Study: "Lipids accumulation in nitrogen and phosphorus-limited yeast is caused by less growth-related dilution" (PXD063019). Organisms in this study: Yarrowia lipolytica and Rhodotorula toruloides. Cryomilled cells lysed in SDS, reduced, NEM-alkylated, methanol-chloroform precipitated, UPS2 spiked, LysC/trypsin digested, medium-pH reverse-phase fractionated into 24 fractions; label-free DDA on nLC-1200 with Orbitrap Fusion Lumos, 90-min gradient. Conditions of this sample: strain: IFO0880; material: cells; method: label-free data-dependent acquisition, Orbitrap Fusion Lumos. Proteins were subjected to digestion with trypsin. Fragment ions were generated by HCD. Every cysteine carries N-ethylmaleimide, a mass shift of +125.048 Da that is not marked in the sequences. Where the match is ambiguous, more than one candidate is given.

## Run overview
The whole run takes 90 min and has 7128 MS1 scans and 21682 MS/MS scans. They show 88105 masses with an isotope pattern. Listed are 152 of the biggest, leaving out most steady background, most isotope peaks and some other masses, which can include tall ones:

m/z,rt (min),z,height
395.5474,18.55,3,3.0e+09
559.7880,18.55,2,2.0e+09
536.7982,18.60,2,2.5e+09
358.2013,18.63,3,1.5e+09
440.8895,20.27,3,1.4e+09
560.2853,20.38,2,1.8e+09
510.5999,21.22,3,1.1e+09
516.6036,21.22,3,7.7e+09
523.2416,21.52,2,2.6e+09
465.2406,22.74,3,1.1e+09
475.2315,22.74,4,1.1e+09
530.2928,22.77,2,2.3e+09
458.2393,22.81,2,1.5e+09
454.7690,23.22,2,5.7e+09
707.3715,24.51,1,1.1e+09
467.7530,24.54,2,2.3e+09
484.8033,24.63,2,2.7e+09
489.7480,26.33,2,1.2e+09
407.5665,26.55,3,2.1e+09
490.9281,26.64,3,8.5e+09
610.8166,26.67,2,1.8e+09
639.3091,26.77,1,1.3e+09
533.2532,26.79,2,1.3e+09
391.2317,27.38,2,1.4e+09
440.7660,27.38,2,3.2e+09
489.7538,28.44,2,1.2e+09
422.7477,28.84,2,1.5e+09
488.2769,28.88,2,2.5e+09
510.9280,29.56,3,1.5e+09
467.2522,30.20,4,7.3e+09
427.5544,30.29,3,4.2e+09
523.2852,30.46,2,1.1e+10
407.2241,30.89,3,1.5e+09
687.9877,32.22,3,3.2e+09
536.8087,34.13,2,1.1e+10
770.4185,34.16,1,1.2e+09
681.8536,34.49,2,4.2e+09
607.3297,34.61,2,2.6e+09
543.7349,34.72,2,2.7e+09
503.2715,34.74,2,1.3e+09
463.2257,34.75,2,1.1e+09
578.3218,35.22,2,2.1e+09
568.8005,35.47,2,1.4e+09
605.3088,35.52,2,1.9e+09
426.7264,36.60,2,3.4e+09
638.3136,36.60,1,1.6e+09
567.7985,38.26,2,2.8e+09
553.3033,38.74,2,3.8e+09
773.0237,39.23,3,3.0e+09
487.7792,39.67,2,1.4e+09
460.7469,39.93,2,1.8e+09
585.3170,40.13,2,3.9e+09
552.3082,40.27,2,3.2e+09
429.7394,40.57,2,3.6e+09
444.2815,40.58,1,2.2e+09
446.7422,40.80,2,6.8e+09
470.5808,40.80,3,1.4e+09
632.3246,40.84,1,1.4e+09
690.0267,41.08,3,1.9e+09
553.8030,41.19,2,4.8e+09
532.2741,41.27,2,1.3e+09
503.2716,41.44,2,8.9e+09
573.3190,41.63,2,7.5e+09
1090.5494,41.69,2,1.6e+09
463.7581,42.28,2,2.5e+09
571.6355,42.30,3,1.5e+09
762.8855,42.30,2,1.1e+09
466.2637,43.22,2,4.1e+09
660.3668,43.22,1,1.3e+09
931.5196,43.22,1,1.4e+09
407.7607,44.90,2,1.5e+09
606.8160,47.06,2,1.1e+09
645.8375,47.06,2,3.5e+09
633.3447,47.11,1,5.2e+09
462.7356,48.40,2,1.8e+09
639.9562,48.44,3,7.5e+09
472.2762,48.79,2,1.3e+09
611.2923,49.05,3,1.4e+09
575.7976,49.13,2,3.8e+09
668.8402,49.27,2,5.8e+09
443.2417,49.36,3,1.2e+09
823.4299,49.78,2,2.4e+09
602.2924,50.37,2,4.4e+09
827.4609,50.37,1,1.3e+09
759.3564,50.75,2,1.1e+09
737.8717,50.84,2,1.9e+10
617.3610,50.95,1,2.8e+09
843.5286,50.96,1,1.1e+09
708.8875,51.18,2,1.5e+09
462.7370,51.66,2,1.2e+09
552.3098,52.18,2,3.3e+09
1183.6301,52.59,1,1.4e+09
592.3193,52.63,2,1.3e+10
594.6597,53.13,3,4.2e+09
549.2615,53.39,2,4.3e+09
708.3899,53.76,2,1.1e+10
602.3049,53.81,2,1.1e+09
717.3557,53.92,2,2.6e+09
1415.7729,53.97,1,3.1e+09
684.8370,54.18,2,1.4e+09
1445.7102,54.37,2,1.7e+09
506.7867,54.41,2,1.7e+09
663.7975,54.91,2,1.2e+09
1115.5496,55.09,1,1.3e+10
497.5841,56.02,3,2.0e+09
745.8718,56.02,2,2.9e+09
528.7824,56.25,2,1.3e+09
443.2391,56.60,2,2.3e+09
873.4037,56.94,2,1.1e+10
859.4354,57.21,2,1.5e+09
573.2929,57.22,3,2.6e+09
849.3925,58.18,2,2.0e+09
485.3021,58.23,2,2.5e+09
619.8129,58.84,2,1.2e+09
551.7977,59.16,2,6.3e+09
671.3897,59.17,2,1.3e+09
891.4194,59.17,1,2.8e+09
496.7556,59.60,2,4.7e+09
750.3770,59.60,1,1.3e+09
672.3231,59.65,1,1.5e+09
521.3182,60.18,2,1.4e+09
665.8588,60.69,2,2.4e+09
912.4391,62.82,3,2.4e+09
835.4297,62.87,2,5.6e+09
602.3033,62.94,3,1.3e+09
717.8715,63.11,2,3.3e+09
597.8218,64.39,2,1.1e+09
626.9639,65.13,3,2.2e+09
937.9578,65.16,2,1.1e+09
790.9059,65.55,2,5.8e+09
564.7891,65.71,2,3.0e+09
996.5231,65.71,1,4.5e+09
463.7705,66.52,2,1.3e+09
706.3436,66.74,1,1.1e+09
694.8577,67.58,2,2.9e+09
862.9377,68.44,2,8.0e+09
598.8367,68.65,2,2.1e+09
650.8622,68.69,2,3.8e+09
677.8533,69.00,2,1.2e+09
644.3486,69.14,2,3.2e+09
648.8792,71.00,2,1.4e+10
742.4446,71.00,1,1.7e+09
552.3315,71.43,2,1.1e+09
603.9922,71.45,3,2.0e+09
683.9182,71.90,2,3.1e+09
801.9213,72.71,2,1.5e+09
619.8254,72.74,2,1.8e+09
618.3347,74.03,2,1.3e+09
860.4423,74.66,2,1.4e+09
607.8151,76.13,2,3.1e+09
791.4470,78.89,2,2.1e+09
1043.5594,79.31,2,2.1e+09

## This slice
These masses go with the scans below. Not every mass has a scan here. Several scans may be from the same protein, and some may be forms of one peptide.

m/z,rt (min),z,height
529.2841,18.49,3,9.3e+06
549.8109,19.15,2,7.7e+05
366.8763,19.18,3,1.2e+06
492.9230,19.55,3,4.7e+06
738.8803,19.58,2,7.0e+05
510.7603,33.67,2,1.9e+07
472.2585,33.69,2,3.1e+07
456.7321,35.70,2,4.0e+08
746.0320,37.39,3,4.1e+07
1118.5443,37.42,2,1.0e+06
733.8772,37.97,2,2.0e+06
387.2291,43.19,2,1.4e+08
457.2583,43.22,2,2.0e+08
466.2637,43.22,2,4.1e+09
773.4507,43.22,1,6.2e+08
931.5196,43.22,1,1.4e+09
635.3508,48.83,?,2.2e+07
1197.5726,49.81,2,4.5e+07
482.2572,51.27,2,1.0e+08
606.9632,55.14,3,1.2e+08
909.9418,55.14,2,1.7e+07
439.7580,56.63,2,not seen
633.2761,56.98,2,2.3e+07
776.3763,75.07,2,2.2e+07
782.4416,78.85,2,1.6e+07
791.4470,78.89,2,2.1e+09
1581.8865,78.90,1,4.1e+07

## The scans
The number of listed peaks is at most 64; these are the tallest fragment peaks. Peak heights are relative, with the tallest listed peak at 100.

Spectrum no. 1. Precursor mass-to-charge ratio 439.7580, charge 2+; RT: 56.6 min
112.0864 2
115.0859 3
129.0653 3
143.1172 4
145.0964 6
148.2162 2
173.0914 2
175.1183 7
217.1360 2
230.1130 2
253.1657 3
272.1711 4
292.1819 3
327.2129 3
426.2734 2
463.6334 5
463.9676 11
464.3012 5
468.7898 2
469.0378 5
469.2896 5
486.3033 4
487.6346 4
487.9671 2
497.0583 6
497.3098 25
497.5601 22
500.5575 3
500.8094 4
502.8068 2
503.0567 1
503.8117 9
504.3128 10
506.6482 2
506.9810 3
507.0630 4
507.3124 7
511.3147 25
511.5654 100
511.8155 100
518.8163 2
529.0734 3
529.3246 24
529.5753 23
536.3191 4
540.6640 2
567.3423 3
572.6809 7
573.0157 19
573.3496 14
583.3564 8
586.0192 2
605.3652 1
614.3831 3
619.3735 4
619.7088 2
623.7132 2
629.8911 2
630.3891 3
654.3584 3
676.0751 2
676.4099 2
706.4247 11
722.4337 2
Ranked matches: {"TAGLTIFR": "very likely, 90%"}
From: CPSF A subunit region-domain containing protein (FGENESH: predicted gene_6.2, A0A0K3CBU2)
Fragment assignments:
y1	175.12
y4	536.32
y6	706.42
b2	173.09
b3	230.11
a2	145.10
imm(R-NH3)	112.09

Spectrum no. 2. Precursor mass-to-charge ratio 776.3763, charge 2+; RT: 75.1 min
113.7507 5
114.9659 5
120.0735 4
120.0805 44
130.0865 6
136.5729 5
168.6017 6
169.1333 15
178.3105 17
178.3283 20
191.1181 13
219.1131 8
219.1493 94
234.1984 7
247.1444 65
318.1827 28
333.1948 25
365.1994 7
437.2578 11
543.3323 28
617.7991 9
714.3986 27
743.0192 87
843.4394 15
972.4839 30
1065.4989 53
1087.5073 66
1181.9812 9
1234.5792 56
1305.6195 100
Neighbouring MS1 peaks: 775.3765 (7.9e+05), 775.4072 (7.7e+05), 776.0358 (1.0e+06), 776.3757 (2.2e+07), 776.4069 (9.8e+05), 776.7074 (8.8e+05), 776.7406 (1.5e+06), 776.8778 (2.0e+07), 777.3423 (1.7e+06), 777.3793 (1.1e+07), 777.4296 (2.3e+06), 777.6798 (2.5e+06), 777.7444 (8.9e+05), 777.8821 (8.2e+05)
Ranked matches: {"FVAFDEEGNPLWK": "near certain, 99%"}
From: CPSF A subunit region-domain containing protein (FGENESH: predicted gene_6.2, A0A0K3CBU2)
Fragment assignments:
y2	333.19
y4	543.33
y6	714.40
y7	843.44
y8	972.48
y9	1087.51
y10	1234.58
y10++	617.80
y11	1305.62
b2	247.14
b3	318.18
y1-NH3	130.09
a2	219.15
int AF-CO	191.12
int AF	219.11
imm(F)	120.08

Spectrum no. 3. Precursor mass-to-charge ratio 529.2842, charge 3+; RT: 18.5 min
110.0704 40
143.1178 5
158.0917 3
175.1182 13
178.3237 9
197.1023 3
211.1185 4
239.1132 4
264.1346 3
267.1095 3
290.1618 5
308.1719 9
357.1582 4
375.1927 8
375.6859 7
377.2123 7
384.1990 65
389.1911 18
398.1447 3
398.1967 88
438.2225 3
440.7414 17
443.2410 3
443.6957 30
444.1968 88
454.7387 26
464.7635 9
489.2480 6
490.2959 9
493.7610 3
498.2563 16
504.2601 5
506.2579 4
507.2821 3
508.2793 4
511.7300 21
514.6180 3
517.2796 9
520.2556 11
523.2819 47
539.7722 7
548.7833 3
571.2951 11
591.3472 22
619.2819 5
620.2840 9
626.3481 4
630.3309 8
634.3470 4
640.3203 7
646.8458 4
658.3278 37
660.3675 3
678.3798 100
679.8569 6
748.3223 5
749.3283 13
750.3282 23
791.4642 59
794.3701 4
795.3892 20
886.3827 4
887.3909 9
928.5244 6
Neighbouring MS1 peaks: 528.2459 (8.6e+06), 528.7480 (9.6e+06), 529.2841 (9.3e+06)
Ranked matches: {"ARSQQSHLSTITTR": "near certain, 99%"}
From: Proteophosphoglycan ppg4 (FGENESH: predicted gene_6.371, A0A0K3CF56)
Fragment assignments:
y1	175.12
y3	377.21
y4	490.30
y5	591.35
y6	678.38
y7	791.46
y8	928.52
y8++	464.76
y9++	508.28
y12++	679.86
b3++	158.09
b4	443.24
b5	571.30
b6	658.33
b7	795.39
b7++	398.20
b8++	454.74
b9++	498.26
b10++	548.78
y6-H2O	660.37
b2-NH3	211.12
b6-H2O	640.32
b7-H2O++	389.19
b9-H2O++	489.25
b10-H2O++	539.77
b12-H2O++	646.85
a6	630.33
p-H2O+++	523.28
imm(H)	110.07

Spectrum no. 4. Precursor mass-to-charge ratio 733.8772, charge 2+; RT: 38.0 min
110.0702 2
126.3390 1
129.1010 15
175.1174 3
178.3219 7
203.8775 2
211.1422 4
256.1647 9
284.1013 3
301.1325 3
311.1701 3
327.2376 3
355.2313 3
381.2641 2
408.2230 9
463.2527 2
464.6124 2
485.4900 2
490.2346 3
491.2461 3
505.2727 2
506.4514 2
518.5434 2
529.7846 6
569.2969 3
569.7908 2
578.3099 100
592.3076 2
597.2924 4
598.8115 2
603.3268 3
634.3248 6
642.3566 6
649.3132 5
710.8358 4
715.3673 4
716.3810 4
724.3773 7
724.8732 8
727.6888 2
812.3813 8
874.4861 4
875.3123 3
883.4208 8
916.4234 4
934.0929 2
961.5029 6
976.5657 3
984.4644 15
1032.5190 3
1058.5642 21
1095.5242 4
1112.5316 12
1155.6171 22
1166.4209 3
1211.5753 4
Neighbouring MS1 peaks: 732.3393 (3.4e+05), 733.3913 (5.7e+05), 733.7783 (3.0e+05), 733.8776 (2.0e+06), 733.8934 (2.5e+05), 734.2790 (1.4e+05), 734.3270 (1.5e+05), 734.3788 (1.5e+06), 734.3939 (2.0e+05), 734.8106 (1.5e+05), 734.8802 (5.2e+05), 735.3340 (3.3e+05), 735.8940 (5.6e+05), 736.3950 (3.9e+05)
Ranked matches: {"VGVVQTAYAN(deam)GASTK": "very likely, 95%"}
From: Phosphoacetylglucosamine mutase (AAT19DRAFT_12965, A0A2T0AD76)
Fragment assignments:
y5	463.25
y7	649.31
y8	812.38
y9	883.42
y10	984.46
y11	1112.53
y12	1211.58
b3	256.16
b4	355.23
y12-H2O++	597.29
a2	129.10
a4	327.24
p-H2O++	724.87

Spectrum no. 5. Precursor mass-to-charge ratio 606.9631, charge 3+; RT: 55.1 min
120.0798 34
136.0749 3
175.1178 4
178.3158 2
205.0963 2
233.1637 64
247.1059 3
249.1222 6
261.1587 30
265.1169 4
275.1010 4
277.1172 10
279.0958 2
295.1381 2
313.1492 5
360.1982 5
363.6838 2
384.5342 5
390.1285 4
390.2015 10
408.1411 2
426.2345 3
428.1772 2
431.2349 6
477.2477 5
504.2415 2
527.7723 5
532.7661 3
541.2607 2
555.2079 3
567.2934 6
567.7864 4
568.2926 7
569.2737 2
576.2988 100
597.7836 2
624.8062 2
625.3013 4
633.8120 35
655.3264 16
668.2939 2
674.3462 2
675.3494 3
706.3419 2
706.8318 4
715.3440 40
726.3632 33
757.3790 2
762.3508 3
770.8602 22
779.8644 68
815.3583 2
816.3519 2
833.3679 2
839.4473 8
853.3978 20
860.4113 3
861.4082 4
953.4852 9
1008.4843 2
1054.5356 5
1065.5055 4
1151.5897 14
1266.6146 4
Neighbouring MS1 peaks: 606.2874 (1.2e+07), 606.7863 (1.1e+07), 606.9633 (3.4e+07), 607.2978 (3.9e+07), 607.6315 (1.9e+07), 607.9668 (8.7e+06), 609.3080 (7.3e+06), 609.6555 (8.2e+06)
Ranked matches: {"LFEYDPTNIASHAGQR": "near certain, 99%"}
From: CPSF A subunit region-domain containing protein (FGENESH: predicted gene_6.2, A0A0K3CBU2)
Fragment assignments:
y1	175.12
y3	360.20
y4	431.23
y5	568.29
y6	655.33
y7	726.36
y7++	363.68
y8	839.45
y9	953.49
y9++	477.25
y10	1054.54
y10++	527.77
y11	1151.59
y11++	576.30
y12	1266.61
y12++	633.81
y13++	715.34
y14++	779.86
y15++	853.40
b2	261.16
b3	390.20
b5	668.29
y11-H2O++	567.29
y11-NH3++	567.79
y12-H2O++	624.81
y12-NH3++	625.30
y13-H2O++	706.34
y13-NH3++	706.83
y14-H2O++	770.86
a2	233.16
int FE-CO	249.12
int FE	277.12
int YD	279.10
int PTN-H2O	295.14
int PTN	313.15
int EYD-H2O	390.13
int EYD	408.14
int PTNI	426.23
int DPTN	428.18
int FEYD	555.21
imm(F)	120.08
imm(Y)	136.07

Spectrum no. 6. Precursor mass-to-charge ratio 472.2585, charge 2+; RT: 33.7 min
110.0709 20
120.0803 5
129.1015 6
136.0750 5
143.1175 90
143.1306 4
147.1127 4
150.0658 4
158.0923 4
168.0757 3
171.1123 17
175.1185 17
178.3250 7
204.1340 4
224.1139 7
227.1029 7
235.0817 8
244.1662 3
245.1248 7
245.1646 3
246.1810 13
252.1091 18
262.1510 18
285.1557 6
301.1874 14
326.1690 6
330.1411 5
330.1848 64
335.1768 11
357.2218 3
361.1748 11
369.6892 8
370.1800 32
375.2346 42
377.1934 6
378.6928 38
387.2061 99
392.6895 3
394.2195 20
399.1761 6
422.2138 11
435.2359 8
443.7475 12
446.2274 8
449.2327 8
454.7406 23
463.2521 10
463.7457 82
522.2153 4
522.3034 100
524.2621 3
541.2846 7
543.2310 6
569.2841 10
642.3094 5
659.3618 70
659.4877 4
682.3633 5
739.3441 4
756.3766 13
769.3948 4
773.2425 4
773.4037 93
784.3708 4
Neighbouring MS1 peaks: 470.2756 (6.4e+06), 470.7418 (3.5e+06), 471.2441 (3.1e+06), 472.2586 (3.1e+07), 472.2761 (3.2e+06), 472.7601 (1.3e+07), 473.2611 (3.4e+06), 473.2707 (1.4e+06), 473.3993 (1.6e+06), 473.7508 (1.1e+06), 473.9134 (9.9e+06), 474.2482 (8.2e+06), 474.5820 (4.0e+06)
Ranked matches: {"GINHFLSR": "near certain, 99%"}
From: Proteophosphoglycan ppg4 (FGENESH: predicted gene_9.152, A0A0K3CKI1)
Fragment assignments:
y1	175.12
y2	262.15
y3	375.23
y4	522.30
y5	659.36
y5++	330.18
y6	773.40
y6++	387.21
y7++	443.75
b2	171.11
b3	285.16
b4	422.21
b5	569.28
b6	682.36
b7	769.39
y1-NH3	158.09
y2-NH3	245.12
y3-H2O	357.22
y6-NH3	756.38
y6-NH3++	378.69
y7-NH3++	435.24
a2	143.12
a4	394.22
a5	541.28
p-H2O++	463.25
p-NH3++	463.75
int NH-CO	224.11
int NH	252.11
int NHF	399.18
imm(H)	110.07
imm(F)	120.08

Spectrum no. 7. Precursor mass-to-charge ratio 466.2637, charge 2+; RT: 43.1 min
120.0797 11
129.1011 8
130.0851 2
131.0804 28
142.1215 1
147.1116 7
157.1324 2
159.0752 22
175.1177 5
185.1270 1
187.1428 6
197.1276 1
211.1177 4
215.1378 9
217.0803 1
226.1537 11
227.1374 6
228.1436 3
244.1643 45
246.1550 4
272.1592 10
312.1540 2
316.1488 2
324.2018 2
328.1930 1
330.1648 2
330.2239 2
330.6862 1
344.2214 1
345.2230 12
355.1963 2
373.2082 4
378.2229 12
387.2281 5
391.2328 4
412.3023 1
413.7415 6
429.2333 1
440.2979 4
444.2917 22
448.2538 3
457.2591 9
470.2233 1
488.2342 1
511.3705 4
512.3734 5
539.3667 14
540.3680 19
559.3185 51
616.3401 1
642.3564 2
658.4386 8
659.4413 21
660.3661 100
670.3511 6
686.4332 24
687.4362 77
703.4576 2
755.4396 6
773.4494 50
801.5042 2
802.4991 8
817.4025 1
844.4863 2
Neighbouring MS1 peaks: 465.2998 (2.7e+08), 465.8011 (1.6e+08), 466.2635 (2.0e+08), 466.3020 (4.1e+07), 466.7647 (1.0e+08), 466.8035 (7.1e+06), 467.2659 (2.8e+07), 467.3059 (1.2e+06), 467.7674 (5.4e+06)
Ranked matches: {"SALTDVVAR": "near certain, 99%"}
From: BY PROTMAP: gi|472586916|gb|EMS24415.1| large subunit ribosomal protein L31e [Rhodosporidium toruloides NP11] gi|647394905|emb|CDR36140.1| RHTO0S01e15148g1_1 [Rhodosporidium toruloides] (FGENESH: predicted gene_1.698, A0A0K3C8A6)
Fragment assignments:
y1	175.12
y2	246.16
y3	345.22
y4	444.29
y5	559.32
y6	660.37
y6++	330.69
y7	773.45
y7++	387.23
y8	844.49
b2	159.08
b3	272.16
b4	373.21
b5	488.23
y3-NH3	328.19
y6-H2O	642.36
y7-H2O	755.44
y7-H2O++	378.22
y8-H2O++	413.74
b4-H2O	355.20
b5-H2O	470.22
a2	131.08
a3	244.16
p-H2O++	457.26
int AL-CO	157.13
int AL	185.13
int LT-CO	187.14
int LT-H2O	197.13
int LT	215.14
int TD	217.08
int LTD-H2O	312.15
int TDV	316.15
int LTD	330.16
int LTDV	429.23
Probable co-eluting peptide: ARLVVFPK (2+), giving y1 147.11, b2 228.14, y3 391.23, b4 440.30, b5 539.37, b6 686.43

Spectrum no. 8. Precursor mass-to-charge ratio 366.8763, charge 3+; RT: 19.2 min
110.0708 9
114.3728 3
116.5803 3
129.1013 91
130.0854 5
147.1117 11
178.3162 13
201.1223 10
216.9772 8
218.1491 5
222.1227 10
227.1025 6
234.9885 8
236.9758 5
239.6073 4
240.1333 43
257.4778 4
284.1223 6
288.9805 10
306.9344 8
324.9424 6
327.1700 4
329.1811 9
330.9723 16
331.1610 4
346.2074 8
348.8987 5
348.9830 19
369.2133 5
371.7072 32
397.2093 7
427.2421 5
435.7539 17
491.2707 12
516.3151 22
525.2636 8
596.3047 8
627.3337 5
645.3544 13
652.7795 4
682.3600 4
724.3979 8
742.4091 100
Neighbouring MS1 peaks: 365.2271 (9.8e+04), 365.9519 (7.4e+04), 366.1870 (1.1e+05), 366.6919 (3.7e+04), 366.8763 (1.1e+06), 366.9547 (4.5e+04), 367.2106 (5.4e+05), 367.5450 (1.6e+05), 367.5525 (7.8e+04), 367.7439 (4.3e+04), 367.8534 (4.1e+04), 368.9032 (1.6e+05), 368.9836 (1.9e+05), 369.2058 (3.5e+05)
Ranked matches: {"VEKPEGLQAK": "near certain, 99%"}
From: Phosphoacetylglucosamine mutase (AAT19DRAFT_12965, A0A2T0AD76)
Fragment assignments:
y1	147.11
y2	218.15
y3	346.21
y5	516.32
y6	645.35
y7	742.41
y7++	371.71
y8++	435.75
y1-H2O	129.10
y1-NH3	130.09
y3-NH3	329.18
y7-H2O	724.40
y8-NH3++	427.24
y9-H2O++	491.27
a2	201.12
int PE	227.10
int PEG	284.12
int PEGL	397.21
int PEGLQ	525.26
int PEGLQA	596.30

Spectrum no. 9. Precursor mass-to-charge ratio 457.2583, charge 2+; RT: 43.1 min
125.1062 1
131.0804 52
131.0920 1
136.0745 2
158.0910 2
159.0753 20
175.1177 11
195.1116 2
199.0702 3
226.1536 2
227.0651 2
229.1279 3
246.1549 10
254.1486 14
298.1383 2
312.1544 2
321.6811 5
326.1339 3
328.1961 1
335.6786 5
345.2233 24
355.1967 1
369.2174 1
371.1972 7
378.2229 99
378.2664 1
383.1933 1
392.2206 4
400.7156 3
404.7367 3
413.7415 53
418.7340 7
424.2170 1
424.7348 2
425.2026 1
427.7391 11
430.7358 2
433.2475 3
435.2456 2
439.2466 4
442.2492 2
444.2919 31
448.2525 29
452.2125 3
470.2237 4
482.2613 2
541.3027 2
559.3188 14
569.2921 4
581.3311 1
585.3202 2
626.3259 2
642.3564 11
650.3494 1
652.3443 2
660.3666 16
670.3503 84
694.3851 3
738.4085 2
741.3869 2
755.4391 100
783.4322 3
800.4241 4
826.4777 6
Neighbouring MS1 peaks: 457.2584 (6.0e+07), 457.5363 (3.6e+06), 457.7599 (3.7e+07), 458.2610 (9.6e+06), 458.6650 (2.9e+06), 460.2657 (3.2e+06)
Ranked matches: {"SALT(-h2o)DVVAR": "long shot, 25%"}
From: BY PROTMAP: gi|472586916|gb|EMS24415.1| large subunit ribosomal protein L31e [Rhodosporidium toruloides NP11] gi|647394905|emb|CDR36140.1| RHTO0S01e15148g1_1 [Rhodosporidium toruloides] (FGENESH: predicted gene_1.698, A0A0K3C8A6), if the peptide is right
Fragment assignments:
y1	175.12
y2	246.15
y3	345.22
y4	444.29
y5	559.32
y6	642.36
y6++	321.68
y7	755.44
y7++	378.22
y8	826.48
y8++	413.74
b2	159.08
b4	355.20
b5	470.22
b6	569.29
y1-NH3	158.09
y2-NH3	229.13
y3-NH3	328.20
y5-H2O	541.30
y7-NH3	738.41
y7-H2O++	369.22
y8-H2O++	404.74
b3-H2O	254.15
b5-H2O	452.21
b7-H2O	650.35
a2	131.08
p-H2O++	448.25
int T(-h2o)D	199.07
int T(-h2o)DV	298.14
int LT(-h2o)D	312.15
int ALT(-h2o)D	383.19

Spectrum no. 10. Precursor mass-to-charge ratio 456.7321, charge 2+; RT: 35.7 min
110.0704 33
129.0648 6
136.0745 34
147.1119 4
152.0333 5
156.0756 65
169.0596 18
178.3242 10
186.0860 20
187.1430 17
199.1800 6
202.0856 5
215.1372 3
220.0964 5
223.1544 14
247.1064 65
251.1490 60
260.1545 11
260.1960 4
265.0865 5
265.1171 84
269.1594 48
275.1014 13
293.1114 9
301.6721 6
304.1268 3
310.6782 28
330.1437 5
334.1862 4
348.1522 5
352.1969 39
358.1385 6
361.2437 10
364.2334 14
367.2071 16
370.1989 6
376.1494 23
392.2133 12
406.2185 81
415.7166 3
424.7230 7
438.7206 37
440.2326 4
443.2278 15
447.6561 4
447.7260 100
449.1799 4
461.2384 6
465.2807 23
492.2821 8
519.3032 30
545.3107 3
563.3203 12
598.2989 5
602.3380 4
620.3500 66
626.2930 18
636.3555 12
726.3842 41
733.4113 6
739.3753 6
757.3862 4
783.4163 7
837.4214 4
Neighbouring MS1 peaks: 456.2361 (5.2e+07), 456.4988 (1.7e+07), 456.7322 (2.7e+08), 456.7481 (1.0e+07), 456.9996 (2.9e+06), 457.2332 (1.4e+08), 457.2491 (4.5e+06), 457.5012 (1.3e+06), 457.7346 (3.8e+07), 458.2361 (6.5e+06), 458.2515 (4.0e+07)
Ranked matches: {"EYTIHLH": "near certain, 99%"}
From: BY PROTMAP: gi|472586916|gb|EMS24415.1| large subunit ribosomal protein L31e [Rhodosporidium toruloides NP11] gi|647394905|emb|CDR36140.1| RHTO0S01e15148g1_1 [Rhodosporidium toruloides] (FGENESH: predicted gene_1.698, A0A0K3C8A6)
Fragment assignments:
y1	156.08
y2	269.16
y3	406.22
y4	519.30
y4++	260.15
y5	620.35
y5++	310.68
y6	783.42
y6++	392.21
b2	293.11
b6	757.39
y2-H2O	251.15
y5-H2O	602.34
y5-H2O++	301.67
b2-H2O	275.10
b3-H2O	376.15
b5-H2O	626.29
b6-H2O	739.38
a2	265.12
p-H2O++	447.73
int TI-CO	187.14
int TI	215.14
int TIH-H2O	334.19
int TIH	352.20
int IHL	364.23
int TIHL	465.28
imm(H)	110.07
imm(Y)	136.07

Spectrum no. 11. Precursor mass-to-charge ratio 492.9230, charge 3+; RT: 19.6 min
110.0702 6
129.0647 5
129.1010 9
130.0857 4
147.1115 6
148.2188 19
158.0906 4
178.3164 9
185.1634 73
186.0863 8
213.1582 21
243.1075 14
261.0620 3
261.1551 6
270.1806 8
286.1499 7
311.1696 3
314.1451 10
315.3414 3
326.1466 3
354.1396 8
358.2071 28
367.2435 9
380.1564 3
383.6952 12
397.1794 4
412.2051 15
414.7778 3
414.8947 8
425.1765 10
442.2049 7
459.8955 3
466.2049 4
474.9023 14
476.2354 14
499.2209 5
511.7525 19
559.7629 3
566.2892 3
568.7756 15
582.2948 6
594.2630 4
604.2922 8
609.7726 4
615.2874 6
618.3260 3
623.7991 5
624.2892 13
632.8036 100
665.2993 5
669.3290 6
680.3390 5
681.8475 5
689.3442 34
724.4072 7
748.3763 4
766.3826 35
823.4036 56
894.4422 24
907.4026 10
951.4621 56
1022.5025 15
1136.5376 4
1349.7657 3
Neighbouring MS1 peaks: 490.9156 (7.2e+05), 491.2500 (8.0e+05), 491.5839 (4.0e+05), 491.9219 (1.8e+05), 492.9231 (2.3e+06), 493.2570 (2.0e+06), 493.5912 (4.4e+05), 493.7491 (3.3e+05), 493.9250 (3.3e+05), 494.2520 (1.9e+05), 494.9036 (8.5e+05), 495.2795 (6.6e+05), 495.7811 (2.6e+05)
Ranked matches: {"VLGANAGAGPSSHPNK": "near certain, 99%"}
From: Proteophosphoglycan ppg4 (AAT19DRAFT_12919, A0A2T0AD28)
Fragment assignments:
y1	147.11
y2	261.16
y3	358.21
y5	582.29
y6	669.33
y7	766.38
y7++	383.70
y8	823.40
y8++	412.21
y9	894.44
y10	951.46
y10++	476.24
y11	1022.50
y11++	511.75
y12	1136.54
y12++	568.78
y13++	604.29
y14++	632.80
y15++	689.34
b2	213.16
b3	270.18
y1-H2O	129.10
y1-NH3	130.09
y7-H2O	748.38
y14-H2O++	623.80
y14-NH3++	624.29
y15-H2O++	680.34
b7-NH3	566.29
a2	185.16
int GA	129.06
int AN-CO	158.09
int AN	186.09
int GAN	243.11
int GANA	314.15
imm(H)	110.07

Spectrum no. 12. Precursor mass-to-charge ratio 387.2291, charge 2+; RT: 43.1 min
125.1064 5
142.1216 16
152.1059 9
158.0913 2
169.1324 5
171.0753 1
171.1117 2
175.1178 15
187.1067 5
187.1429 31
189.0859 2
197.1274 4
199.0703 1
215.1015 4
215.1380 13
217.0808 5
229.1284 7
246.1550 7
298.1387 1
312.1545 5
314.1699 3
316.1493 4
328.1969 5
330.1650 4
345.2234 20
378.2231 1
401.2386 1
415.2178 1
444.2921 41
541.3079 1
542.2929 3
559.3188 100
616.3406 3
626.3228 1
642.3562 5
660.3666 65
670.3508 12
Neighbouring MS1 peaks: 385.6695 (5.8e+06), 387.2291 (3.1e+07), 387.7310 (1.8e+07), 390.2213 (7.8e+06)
Relative to scan 7, this peptide measures about 158.07 Da lighter. The two peak together, so the shorter may have broken off the longer in the ion source. Recurring here: that scan's y1, y2, y3, y4, y5 and y6. Shifted by that mass: that scan's b4 to 215.14 (b2 here), b5 to 330.17 (b3 here).
Ranked matches: {"LTDVVAR": "near certain, 99%"}
From: BY PROTMAP: gi|472586916|gb|EMS24415.1| large subunit ribosomal protein L31e [Rhodosporidium toruloides NP11] gi|647394905|emb|CDR36140.1| RHTO0S01e15148g1_1 [Rhodosporidium toruloides] (FGENESH: predicted gene_1.698, A0A0K3C8A6)
Fragment assignments:
y1	175.12
y2	246.16
y3	345.22
y4	444.29
y5	559.32
y6	660.37
b2	215.14
b3	330.17
y1-NH3	158.09
y2-NH3	229.13
y3-NH3	328.20
y5-H2O	541.31
y5-NH3	542.29
y6-H2O	642.36
b2-H2O	197.13
b3-H2O	312.15
a2	187.14
p-H2O++	378.22
int VA	171.11
int DV-CO	187.11
int TD-CO	189.09
int TD-H2O	199.07
int DV	215.10
int TD	217.08
int TDV-H2O	298.14
int DVV	314.17
int TDV	316.15
int TDVV	415.22

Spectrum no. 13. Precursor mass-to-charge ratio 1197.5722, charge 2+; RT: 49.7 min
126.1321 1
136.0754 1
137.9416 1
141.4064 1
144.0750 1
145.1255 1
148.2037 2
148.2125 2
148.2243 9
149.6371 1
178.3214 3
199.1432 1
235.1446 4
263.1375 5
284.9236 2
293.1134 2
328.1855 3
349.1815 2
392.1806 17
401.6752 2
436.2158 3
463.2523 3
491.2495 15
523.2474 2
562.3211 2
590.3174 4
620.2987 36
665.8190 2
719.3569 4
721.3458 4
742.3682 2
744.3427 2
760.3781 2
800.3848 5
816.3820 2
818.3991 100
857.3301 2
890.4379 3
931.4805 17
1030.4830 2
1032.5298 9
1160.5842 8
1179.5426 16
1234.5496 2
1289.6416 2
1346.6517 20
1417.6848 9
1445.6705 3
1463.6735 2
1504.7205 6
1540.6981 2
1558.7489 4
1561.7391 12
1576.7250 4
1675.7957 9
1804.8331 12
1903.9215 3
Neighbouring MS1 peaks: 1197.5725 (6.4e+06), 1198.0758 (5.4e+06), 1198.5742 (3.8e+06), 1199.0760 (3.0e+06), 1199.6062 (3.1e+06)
Ranked matches: {"VYEVVENGSAGEQTLPTPSSSSR": "near certain, 99%"}
From: CPSF A subunit region-domain containing protein (FGENESH: predicted gene_6.2, A0A0K3CBU2)
Fragment assignments:
y3	349.18
y4	436.22
y5	523.25
y6	620.30
y7	721.35
y8	818.40
y9	931.48
y10	1032.53
y11	1160.58
y12	1289.64
y13	1346.65
y14	1417.68
y15	1504.72
y16	1561.74
y17	1675.80
y18	1804.83
y19	1903.92
b2	263.14
b3	392.18
b4	491.25
b5	590.32
b6	719.36
b8	890.44
b12	1234.55
b14	1463.67
b15	1576.73
y8-H2O	800.38
y15-NH3++	744.34
b7-NH3	816.38
b10-H2O	1030.48
b14-H2O	1445.67
b15-H2O	1558.75
a2	235.14
a4	463.25
a5	562.32
int VV	199.14
int YE	293.11
int EVV	328.19
imm(Y)	136.08

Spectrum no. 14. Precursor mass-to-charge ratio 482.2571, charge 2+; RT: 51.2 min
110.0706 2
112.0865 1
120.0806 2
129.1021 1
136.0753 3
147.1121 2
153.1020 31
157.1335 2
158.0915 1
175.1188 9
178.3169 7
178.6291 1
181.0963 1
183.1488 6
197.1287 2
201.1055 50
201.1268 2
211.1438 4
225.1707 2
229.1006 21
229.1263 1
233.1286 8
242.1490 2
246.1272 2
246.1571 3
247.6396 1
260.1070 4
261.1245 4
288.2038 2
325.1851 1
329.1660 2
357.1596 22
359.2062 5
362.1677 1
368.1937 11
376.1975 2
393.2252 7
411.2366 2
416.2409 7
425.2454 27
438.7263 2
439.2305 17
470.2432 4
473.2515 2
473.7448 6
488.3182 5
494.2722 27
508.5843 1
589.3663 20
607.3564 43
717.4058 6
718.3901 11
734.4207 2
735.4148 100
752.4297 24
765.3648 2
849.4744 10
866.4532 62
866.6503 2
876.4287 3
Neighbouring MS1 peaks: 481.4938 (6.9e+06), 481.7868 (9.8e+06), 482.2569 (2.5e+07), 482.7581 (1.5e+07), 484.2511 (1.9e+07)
Ranked matches: {"PMQLTFAR": "near certain, 99%"}
From: RHTO0S08e05204g1_1 (RHTO0S_08e05204g, A0A061B7A1)
Fragment assignments:
y1	175.12
y2	246.16
y3	393.23
y4	494.27
y4++	247.64
y5	607.36
y6	735.41
y7	866.45
b2	229.10
b3	357.16
b4	470.24
y1-NH3	158.09
y2-NH3	229.13
y3-NH3	376.20
y6-H2O	717.41
y6-NH3	718.39
y6-H2O++	359.21
a2	201.11
a3	329.17
p-H2O++	473.25
p-NH3++	473.74
int QL	242.15
int MQ	260.11
imm(R-NH3)	112.09
imm(F)	120.08

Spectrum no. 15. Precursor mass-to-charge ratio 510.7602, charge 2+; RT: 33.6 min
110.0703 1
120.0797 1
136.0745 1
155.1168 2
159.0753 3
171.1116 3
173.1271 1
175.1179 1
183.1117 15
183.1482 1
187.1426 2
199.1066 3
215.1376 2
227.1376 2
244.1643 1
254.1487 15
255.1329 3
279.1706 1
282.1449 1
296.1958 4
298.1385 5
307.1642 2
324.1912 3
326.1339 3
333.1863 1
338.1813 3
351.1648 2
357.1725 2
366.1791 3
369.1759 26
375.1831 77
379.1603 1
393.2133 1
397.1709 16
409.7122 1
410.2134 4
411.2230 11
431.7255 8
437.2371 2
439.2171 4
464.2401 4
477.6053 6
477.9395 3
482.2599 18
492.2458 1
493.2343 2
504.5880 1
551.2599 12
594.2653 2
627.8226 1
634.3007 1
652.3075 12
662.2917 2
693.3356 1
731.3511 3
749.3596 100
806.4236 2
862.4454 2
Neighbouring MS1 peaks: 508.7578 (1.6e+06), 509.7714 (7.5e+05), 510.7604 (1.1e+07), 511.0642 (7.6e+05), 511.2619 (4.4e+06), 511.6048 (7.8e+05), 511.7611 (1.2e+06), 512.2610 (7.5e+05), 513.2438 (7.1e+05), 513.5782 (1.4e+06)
Ranked matches: {"ASIPTSMASR": "near certain, 99%"}
From: Proteophosphoglycan ppg4 (FGENESH: predicted gene_6.371, A0A0K3CF56)
Fragment assignments:
y1	175.12
y3	333.19
y5	551.26
y6	652.31
y7	749.36
y7++	375.18
y8	862.45
y8++	431.73
b2	159.08
y6-H2O	634.30
y7-H2O	731.35
y7-H2O++	366.18
b3-H2O	254.15
a3	244.16
int PT-CO	171.11
int PT	199.11

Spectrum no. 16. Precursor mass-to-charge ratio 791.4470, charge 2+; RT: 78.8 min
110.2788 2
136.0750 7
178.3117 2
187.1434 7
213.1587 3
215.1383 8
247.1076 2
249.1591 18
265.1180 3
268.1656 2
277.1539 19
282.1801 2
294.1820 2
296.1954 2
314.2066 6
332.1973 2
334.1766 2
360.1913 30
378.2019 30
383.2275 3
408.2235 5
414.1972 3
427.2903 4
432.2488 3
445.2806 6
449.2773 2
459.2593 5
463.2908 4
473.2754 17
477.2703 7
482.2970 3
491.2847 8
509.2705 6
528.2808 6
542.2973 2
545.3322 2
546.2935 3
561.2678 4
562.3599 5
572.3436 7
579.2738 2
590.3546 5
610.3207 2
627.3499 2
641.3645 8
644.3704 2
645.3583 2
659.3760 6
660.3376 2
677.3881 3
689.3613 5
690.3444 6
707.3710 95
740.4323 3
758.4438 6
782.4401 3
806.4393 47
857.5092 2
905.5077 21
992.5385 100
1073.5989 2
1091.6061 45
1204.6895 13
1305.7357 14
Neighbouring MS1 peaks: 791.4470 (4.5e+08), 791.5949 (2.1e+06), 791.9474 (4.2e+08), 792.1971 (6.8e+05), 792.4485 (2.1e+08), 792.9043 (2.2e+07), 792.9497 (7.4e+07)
Ranked matches: {"LYTLVSVVPTTNFK": "near certain, 99%"}
From: BY PROTMAP: gi|472586916|gb|EMS24415.1| large subunit ribosomal protein L31e [Rhodosporidium toruloides NP11] gi|647394905|emb|CDR36140.1| RHTO0S01e15148g1_1 [Rhodosporidium toruloides] (FGENESH: predicted gene_1.698, A0A0K3C8A6)
Fragment assignments:
y2	294.18
y3	408.22
y4	509.27
y5	610.32
y6	707.37
y7	806.44
y8	905.51
y9	992.54
y10	1091.61
y11	1204.69
y12	1305.74
b2	277.15
b3	378.20
b4	491.28
b5	590.35
b6	677.39
y6-H2O	689.36
y6-NH3	690.34
y10-H2O	1073.60
y12-H2O++	644.37
b3-H2O	360.19
b4-H2O	473.28
b5-H2O	572.34
b6-H2O	659.38
b7-H2O	758.44
b8-H2O	857.51
a2	249.16
a4	463.29
a5	562.36
p-H2O++	782.44
int TL-CO	187.14
int LV	213.16
int TL	215.14
int YT-H2O	247.11
int YT	265.12
int VVP	296.20
int TLV	314.21
int SVVP	383.23
int PTTN	414.20
int YTLV	477.27
int PTTNF	561.27
imm(Y)	136.08

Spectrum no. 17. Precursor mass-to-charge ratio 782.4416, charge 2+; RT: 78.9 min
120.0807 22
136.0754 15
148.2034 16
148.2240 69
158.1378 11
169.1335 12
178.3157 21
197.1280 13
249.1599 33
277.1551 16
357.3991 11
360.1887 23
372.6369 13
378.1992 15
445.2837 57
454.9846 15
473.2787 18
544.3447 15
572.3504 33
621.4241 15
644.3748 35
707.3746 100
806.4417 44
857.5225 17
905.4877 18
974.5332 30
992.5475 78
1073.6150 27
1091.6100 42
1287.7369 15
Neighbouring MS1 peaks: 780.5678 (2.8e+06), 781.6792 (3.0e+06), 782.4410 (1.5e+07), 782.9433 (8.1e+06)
Ranked matches: {"LYT(-h2o)LVSVVPTTNFK": "long shot, 30%"}
From: BY PROTMAP: gi|472586916|gb|EMS24415.1| large subunit ribosomal protein L31e [Rhodosporidium toruloides NP11] gi|647394905|emb|CDR36140.1| RHTO0S01e15148g1_1 [Rhodosporidium toruloides] (FGENESH: predicted gene_1.698, A0A0K3C8A6), if the peptide is right
Fragment assignments:
y6	707.37
y7	806.44
y9	992.55
y10	1091.61
y12	1287.74
y12++	644.37
b2	277.16
b3	360.19
b4	473.28
b5	572.35
b8	857.52
y9-H2O	974.53
y10-H2O	1073.62
a2	249.16
a4	445.28
int T(-h2o)L-CO	169.13
int T(-h2o)L	197.13
imm(F)	120.08
imm(Y)	136.08

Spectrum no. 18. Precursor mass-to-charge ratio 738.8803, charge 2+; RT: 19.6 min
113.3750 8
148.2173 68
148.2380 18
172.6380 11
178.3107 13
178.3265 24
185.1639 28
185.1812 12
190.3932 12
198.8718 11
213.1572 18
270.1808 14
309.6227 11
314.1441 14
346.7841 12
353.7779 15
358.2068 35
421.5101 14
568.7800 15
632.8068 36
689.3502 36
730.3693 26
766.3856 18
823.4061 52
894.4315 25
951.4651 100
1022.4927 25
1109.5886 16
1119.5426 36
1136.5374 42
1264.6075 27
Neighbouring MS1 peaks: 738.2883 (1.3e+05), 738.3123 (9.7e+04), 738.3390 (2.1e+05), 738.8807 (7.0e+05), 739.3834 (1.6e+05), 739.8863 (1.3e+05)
The same neutral mass as scan 11, in a different charge state and at about the same time. Shared peaks include that scan's y8, y9, y10, y11, y12, y12++, y14++ and y15++.
Ranked matches: {"VLGANAGAGPSSHPNK": "near certain, 99%"}
From: Proteophosphoglycan ppg4 (AAT19DRAFT_12919, A0A2T0AD28)
Fragment assignments:
y3	358.21
y7	766.39
y8	823.41
y9	894.43
y10	951.47
y11	1022.49
y12	1136.54
y12++	568.78
y14	1264.61
y14++	632.81
y15++	689.35
b2	213.16
b3	270.18
b13	1119.54
a2	185.16
p-NH3++	730.37
int GANA	314.14

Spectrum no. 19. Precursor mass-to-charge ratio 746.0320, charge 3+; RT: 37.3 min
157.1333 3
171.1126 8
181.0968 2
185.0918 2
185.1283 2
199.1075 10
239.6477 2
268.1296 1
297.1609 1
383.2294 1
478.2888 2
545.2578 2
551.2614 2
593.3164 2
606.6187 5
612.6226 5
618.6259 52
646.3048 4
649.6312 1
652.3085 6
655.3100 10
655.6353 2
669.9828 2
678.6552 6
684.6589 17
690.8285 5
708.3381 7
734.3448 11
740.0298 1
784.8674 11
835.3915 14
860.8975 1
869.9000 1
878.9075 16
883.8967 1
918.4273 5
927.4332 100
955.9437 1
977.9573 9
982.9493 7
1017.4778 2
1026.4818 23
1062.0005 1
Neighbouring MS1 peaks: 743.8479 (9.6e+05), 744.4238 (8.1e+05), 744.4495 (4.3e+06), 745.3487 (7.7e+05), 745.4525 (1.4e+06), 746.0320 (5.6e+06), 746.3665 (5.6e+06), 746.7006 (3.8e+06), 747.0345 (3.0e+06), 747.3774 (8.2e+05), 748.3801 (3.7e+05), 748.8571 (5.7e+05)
Ranked matches: {"LAPTPSTTSAPSSTGTADDRFR": "near certain, 99%"}
From: CPSF A subunit region-domain containing protein (FGENESH: predicted gene_6.2, A0A0K3CBU2)
Fragment assignments:
y3	478.29
y3++	239.65
y4	593.32
y4++	297.16
y5	708.34
y12++	655.31
y13++	690.83
y14++	734.34
y15++	784.87
y16++	835.39
y17++	878.91
y18++	927.43
y19++	977.96
y19+++	652.31
y20++	1026.48
y20+++	684.66
y21++	1062.00
b2	185.13
b4	383.23
y12-H2O++	646.30
y17-H2O++	869.90
y18-H2O++	918.43
y20-H2O++	1017.48
a2	157.13
p-H2O+++	740.03
int PT-CO	171.11
int PT-H2O	181.10
int PS	185.09
int PT	199.11
int PSTTSA	545.26

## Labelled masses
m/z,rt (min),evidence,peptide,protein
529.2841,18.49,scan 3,ARSQQSHLSTITTR,Proteophosphoglycan ppg4 (A0A0K3CF56)
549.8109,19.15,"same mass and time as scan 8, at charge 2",VEKPEGLQAK,Phosphoacetylglucosamine mutase (A0A2T0AD76)
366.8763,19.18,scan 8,VEKPEGLQAK,Phosphoacetylglucosamine mutase (A0A2T0AD76)
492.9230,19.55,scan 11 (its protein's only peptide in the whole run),VLGANAGAGPSSHPNK,Proteophosphoglycan ppg4 (A0A2T0AD28) (rests on one peptide)
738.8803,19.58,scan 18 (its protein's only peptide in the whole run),VLGANAGAGPSSHPNK,Proteophosphoglycan ppg4 (A0A2T0AD28) (rests on one peptide)
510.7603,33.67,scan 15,ASIPTSMASR,Proteophosphoglycan ppg4 (A0A0K3CF56)
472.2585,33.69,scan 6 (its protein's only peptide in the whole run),GINHFLSR,Proteophosphoglycan ppg4 (A0A0K3CKI1) (rests on one peptide)
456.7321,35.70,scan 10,EYTIHLH,BY PROTMAP: gi|472586916|gb|EMS24415.1| large subunit ribosomal protein L31e [Rhodosporidium toruloides NP11] gi|647394905|emb|CDR36140.1| RHTO0S01e15148g1_1 [Rhodosporidium toruloides] (A0A0K3C8A6)
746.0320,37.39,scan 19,LAPTPSTTSAPSSTGTADDRFR,CPSF A subunit region-domain containing protein (A0A0K3CBU2)
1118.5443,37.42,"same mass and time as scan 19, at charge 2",LAPTPSTTSAPSSTGTADDRFR,CPSF A subunit region-domain containing protein (A0A0K3CBU2)
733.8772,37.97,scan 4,VGVVQTAYAN(deam)GASTK,Phosphoacetylglucosamine mutase (A0A2T0AD76)
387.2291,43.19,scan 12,LTDVVAR,BY PROTMAP: gi|472586916|gb|EMS24415.1| large subunit ribosomal protein L31e [Rhodosporidium toruloides NP11] gi|647394905|emb|CDR36140.1| RHTO0S01e15148g1_1 [Rhodosporidium toruloides] (A0A0K3C8A6)
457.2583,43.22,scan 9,SALT(-h2o)DVVAR (only a guess),"BY PROTMAP: gi|472586916|gb|EMS24415.1| large subunit ribosomal protein L31e [Rhodosporidium toruloides NP11] gi|647394905|emb|CDR36140.1| RHTO0S01e15148g1_1 [Rhodosporidium toruloides] (A0A0K3C8A6), if the peptide is right"
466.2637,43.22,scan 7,SALTDVVAR,BY PROTMAP: gi|472586916|gb|EMS24415.1| large subunit ribosomal protein L31e [Rhodosporidium toruloides NP11] gi|647394905|emb|CDR36140.1| RHTO0S01e15148g1_1 [Rhodosporidium toruloides] (A0A0K3C8A6)
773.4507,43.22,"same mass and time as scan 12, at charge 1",LTDVVAR,BY PROTMAP: gi|472586916|gb|EMS24415.1| large subunit ribosomal protein L31e [Rhodosporidium toruloides NP11] gi|647394905|emb|CDR36140.1| RHTO0S01e15148g1_1 [Rhodosporidium toruloides] (A0A0K3C8A6)
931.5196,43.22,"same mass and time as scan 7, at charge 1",SALTDVVAR,BY PROTMAP: gi|472586916|gb|EMS24415.1| large subunit ribosomal protein L31e [Rhodosporidium toruloides NP11] gi|647394905|emb|CDR36140.1| RHTO0S01e15148g1_1 [Rhodosporidium toruloides] (A0A0K3C8A6)
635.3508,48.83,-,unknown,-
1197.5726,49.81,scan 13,VYEVVENGSAGEQTLPTPSSSSR,CPSF A subunit region-domain containing protein (A0A0K3CBU2)
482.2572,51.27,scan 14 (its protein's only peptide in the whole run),PMQLTFAR,RHTO0S08e05204g1_1 (A0A061B7A1) (rests on one peptide)
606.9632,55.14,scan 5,LFEYDPTNIASHAGQR,CPSF A subunit region-domain containing protein (A0A0K3CBU2)
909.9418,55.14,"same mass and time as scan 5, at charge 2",LFEYDPTNIASHAGQR,CPSF A subunit region-domain containing protein (A0A0K3CBU2)
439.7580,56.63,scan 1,TAGLTIFR,CPSF A subunit region-domain containing protein (A0A0K3CBU2)
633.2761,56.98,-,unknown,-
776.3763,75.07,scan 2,FVAFDEEGNPLWK,CPSF A subunit region-domain containing protein (A0A0K3CBU2)
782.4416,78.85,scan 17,LYT(-h2o)LVSVVPTTNFK (only a guess),"BY PROTMAP: gi|472586916|gb|EMS24415.1| large subunit ribosomal protein L31e [Rhodosporidium toruloides NP11] gi|647394905|emb|CDR36140.1| RHTO0S01e15148g1_1 [Rhodosporidium toruloides] (A0A0K3C8A6), if the peptide is right"
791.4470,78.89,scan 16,LYTLVSVVPTTNFK,BY PROTMAP: gi|472586916|gb|EMS24415.1| large subunit ribosomal protein L31e [Rhodosporidium toruloides NP11] gi|647394905|emb|CDR36140.1| RHTO0S01e15148g1_1 [Rhodosporidium toruloides] (A0A0K3C8A6)
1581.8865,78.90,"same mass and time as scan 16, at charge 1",LYTLVSVVPTTNFK,BY PROTMAP: gi|472586916|gb|EMS24415.1| large subunit ribosomal protein L31e [Rhodosporidium toruloides NP11] gi|647394905|emb|CDR36140.1| RHTO0S01e15148g1_1 [Rhodosporidium toruloides] (A0A0K3C8A6)

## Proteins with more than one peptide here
- Scans 1, 2, 5, 13 and 19: 5 peptides of CPSF A subunit region-domain containing protein (FGENESH: predicted gene_6.2, A0A0K3CBU2). These scans cover residues 51-73, 586-607, 645-652, 1205-1217 and 1436-1451 of its 1587 residues.
- Scans 3 and 15: 2 peptides of Proteophosphoglycan ppg4 (FGENESH: predicted gene_6.371, A0A0K3CF56). These scans cover residues 242-251 and 358-371 of its 832 residues.
- Scans 4 and 8: 2 peptides of Phosphoacetylglucosamine mutase (AAT19DRAFT_12965, A0A2T0AD76). These scans cover residues 328-342 and 476-485 of its 547 residues.
- Scans 7, 10, 12 and 16: 4 peptides of BY PROTMAP: gi|472586916|gb|EMS24415.1| large subunit ribosomal protein L31e [Rhodosporidium toruloides NP11] gi|647394905|emb|CDR36140.1| RHTO0S01e15148g1_1 [Rhodosporidium toruloides] (FGENESH: predicted gene_1.698, A0A0K3C8A6). These scans cover residues 14-29 and 103-116 of its 127 residues. Scans 9 and 17 may belong here too.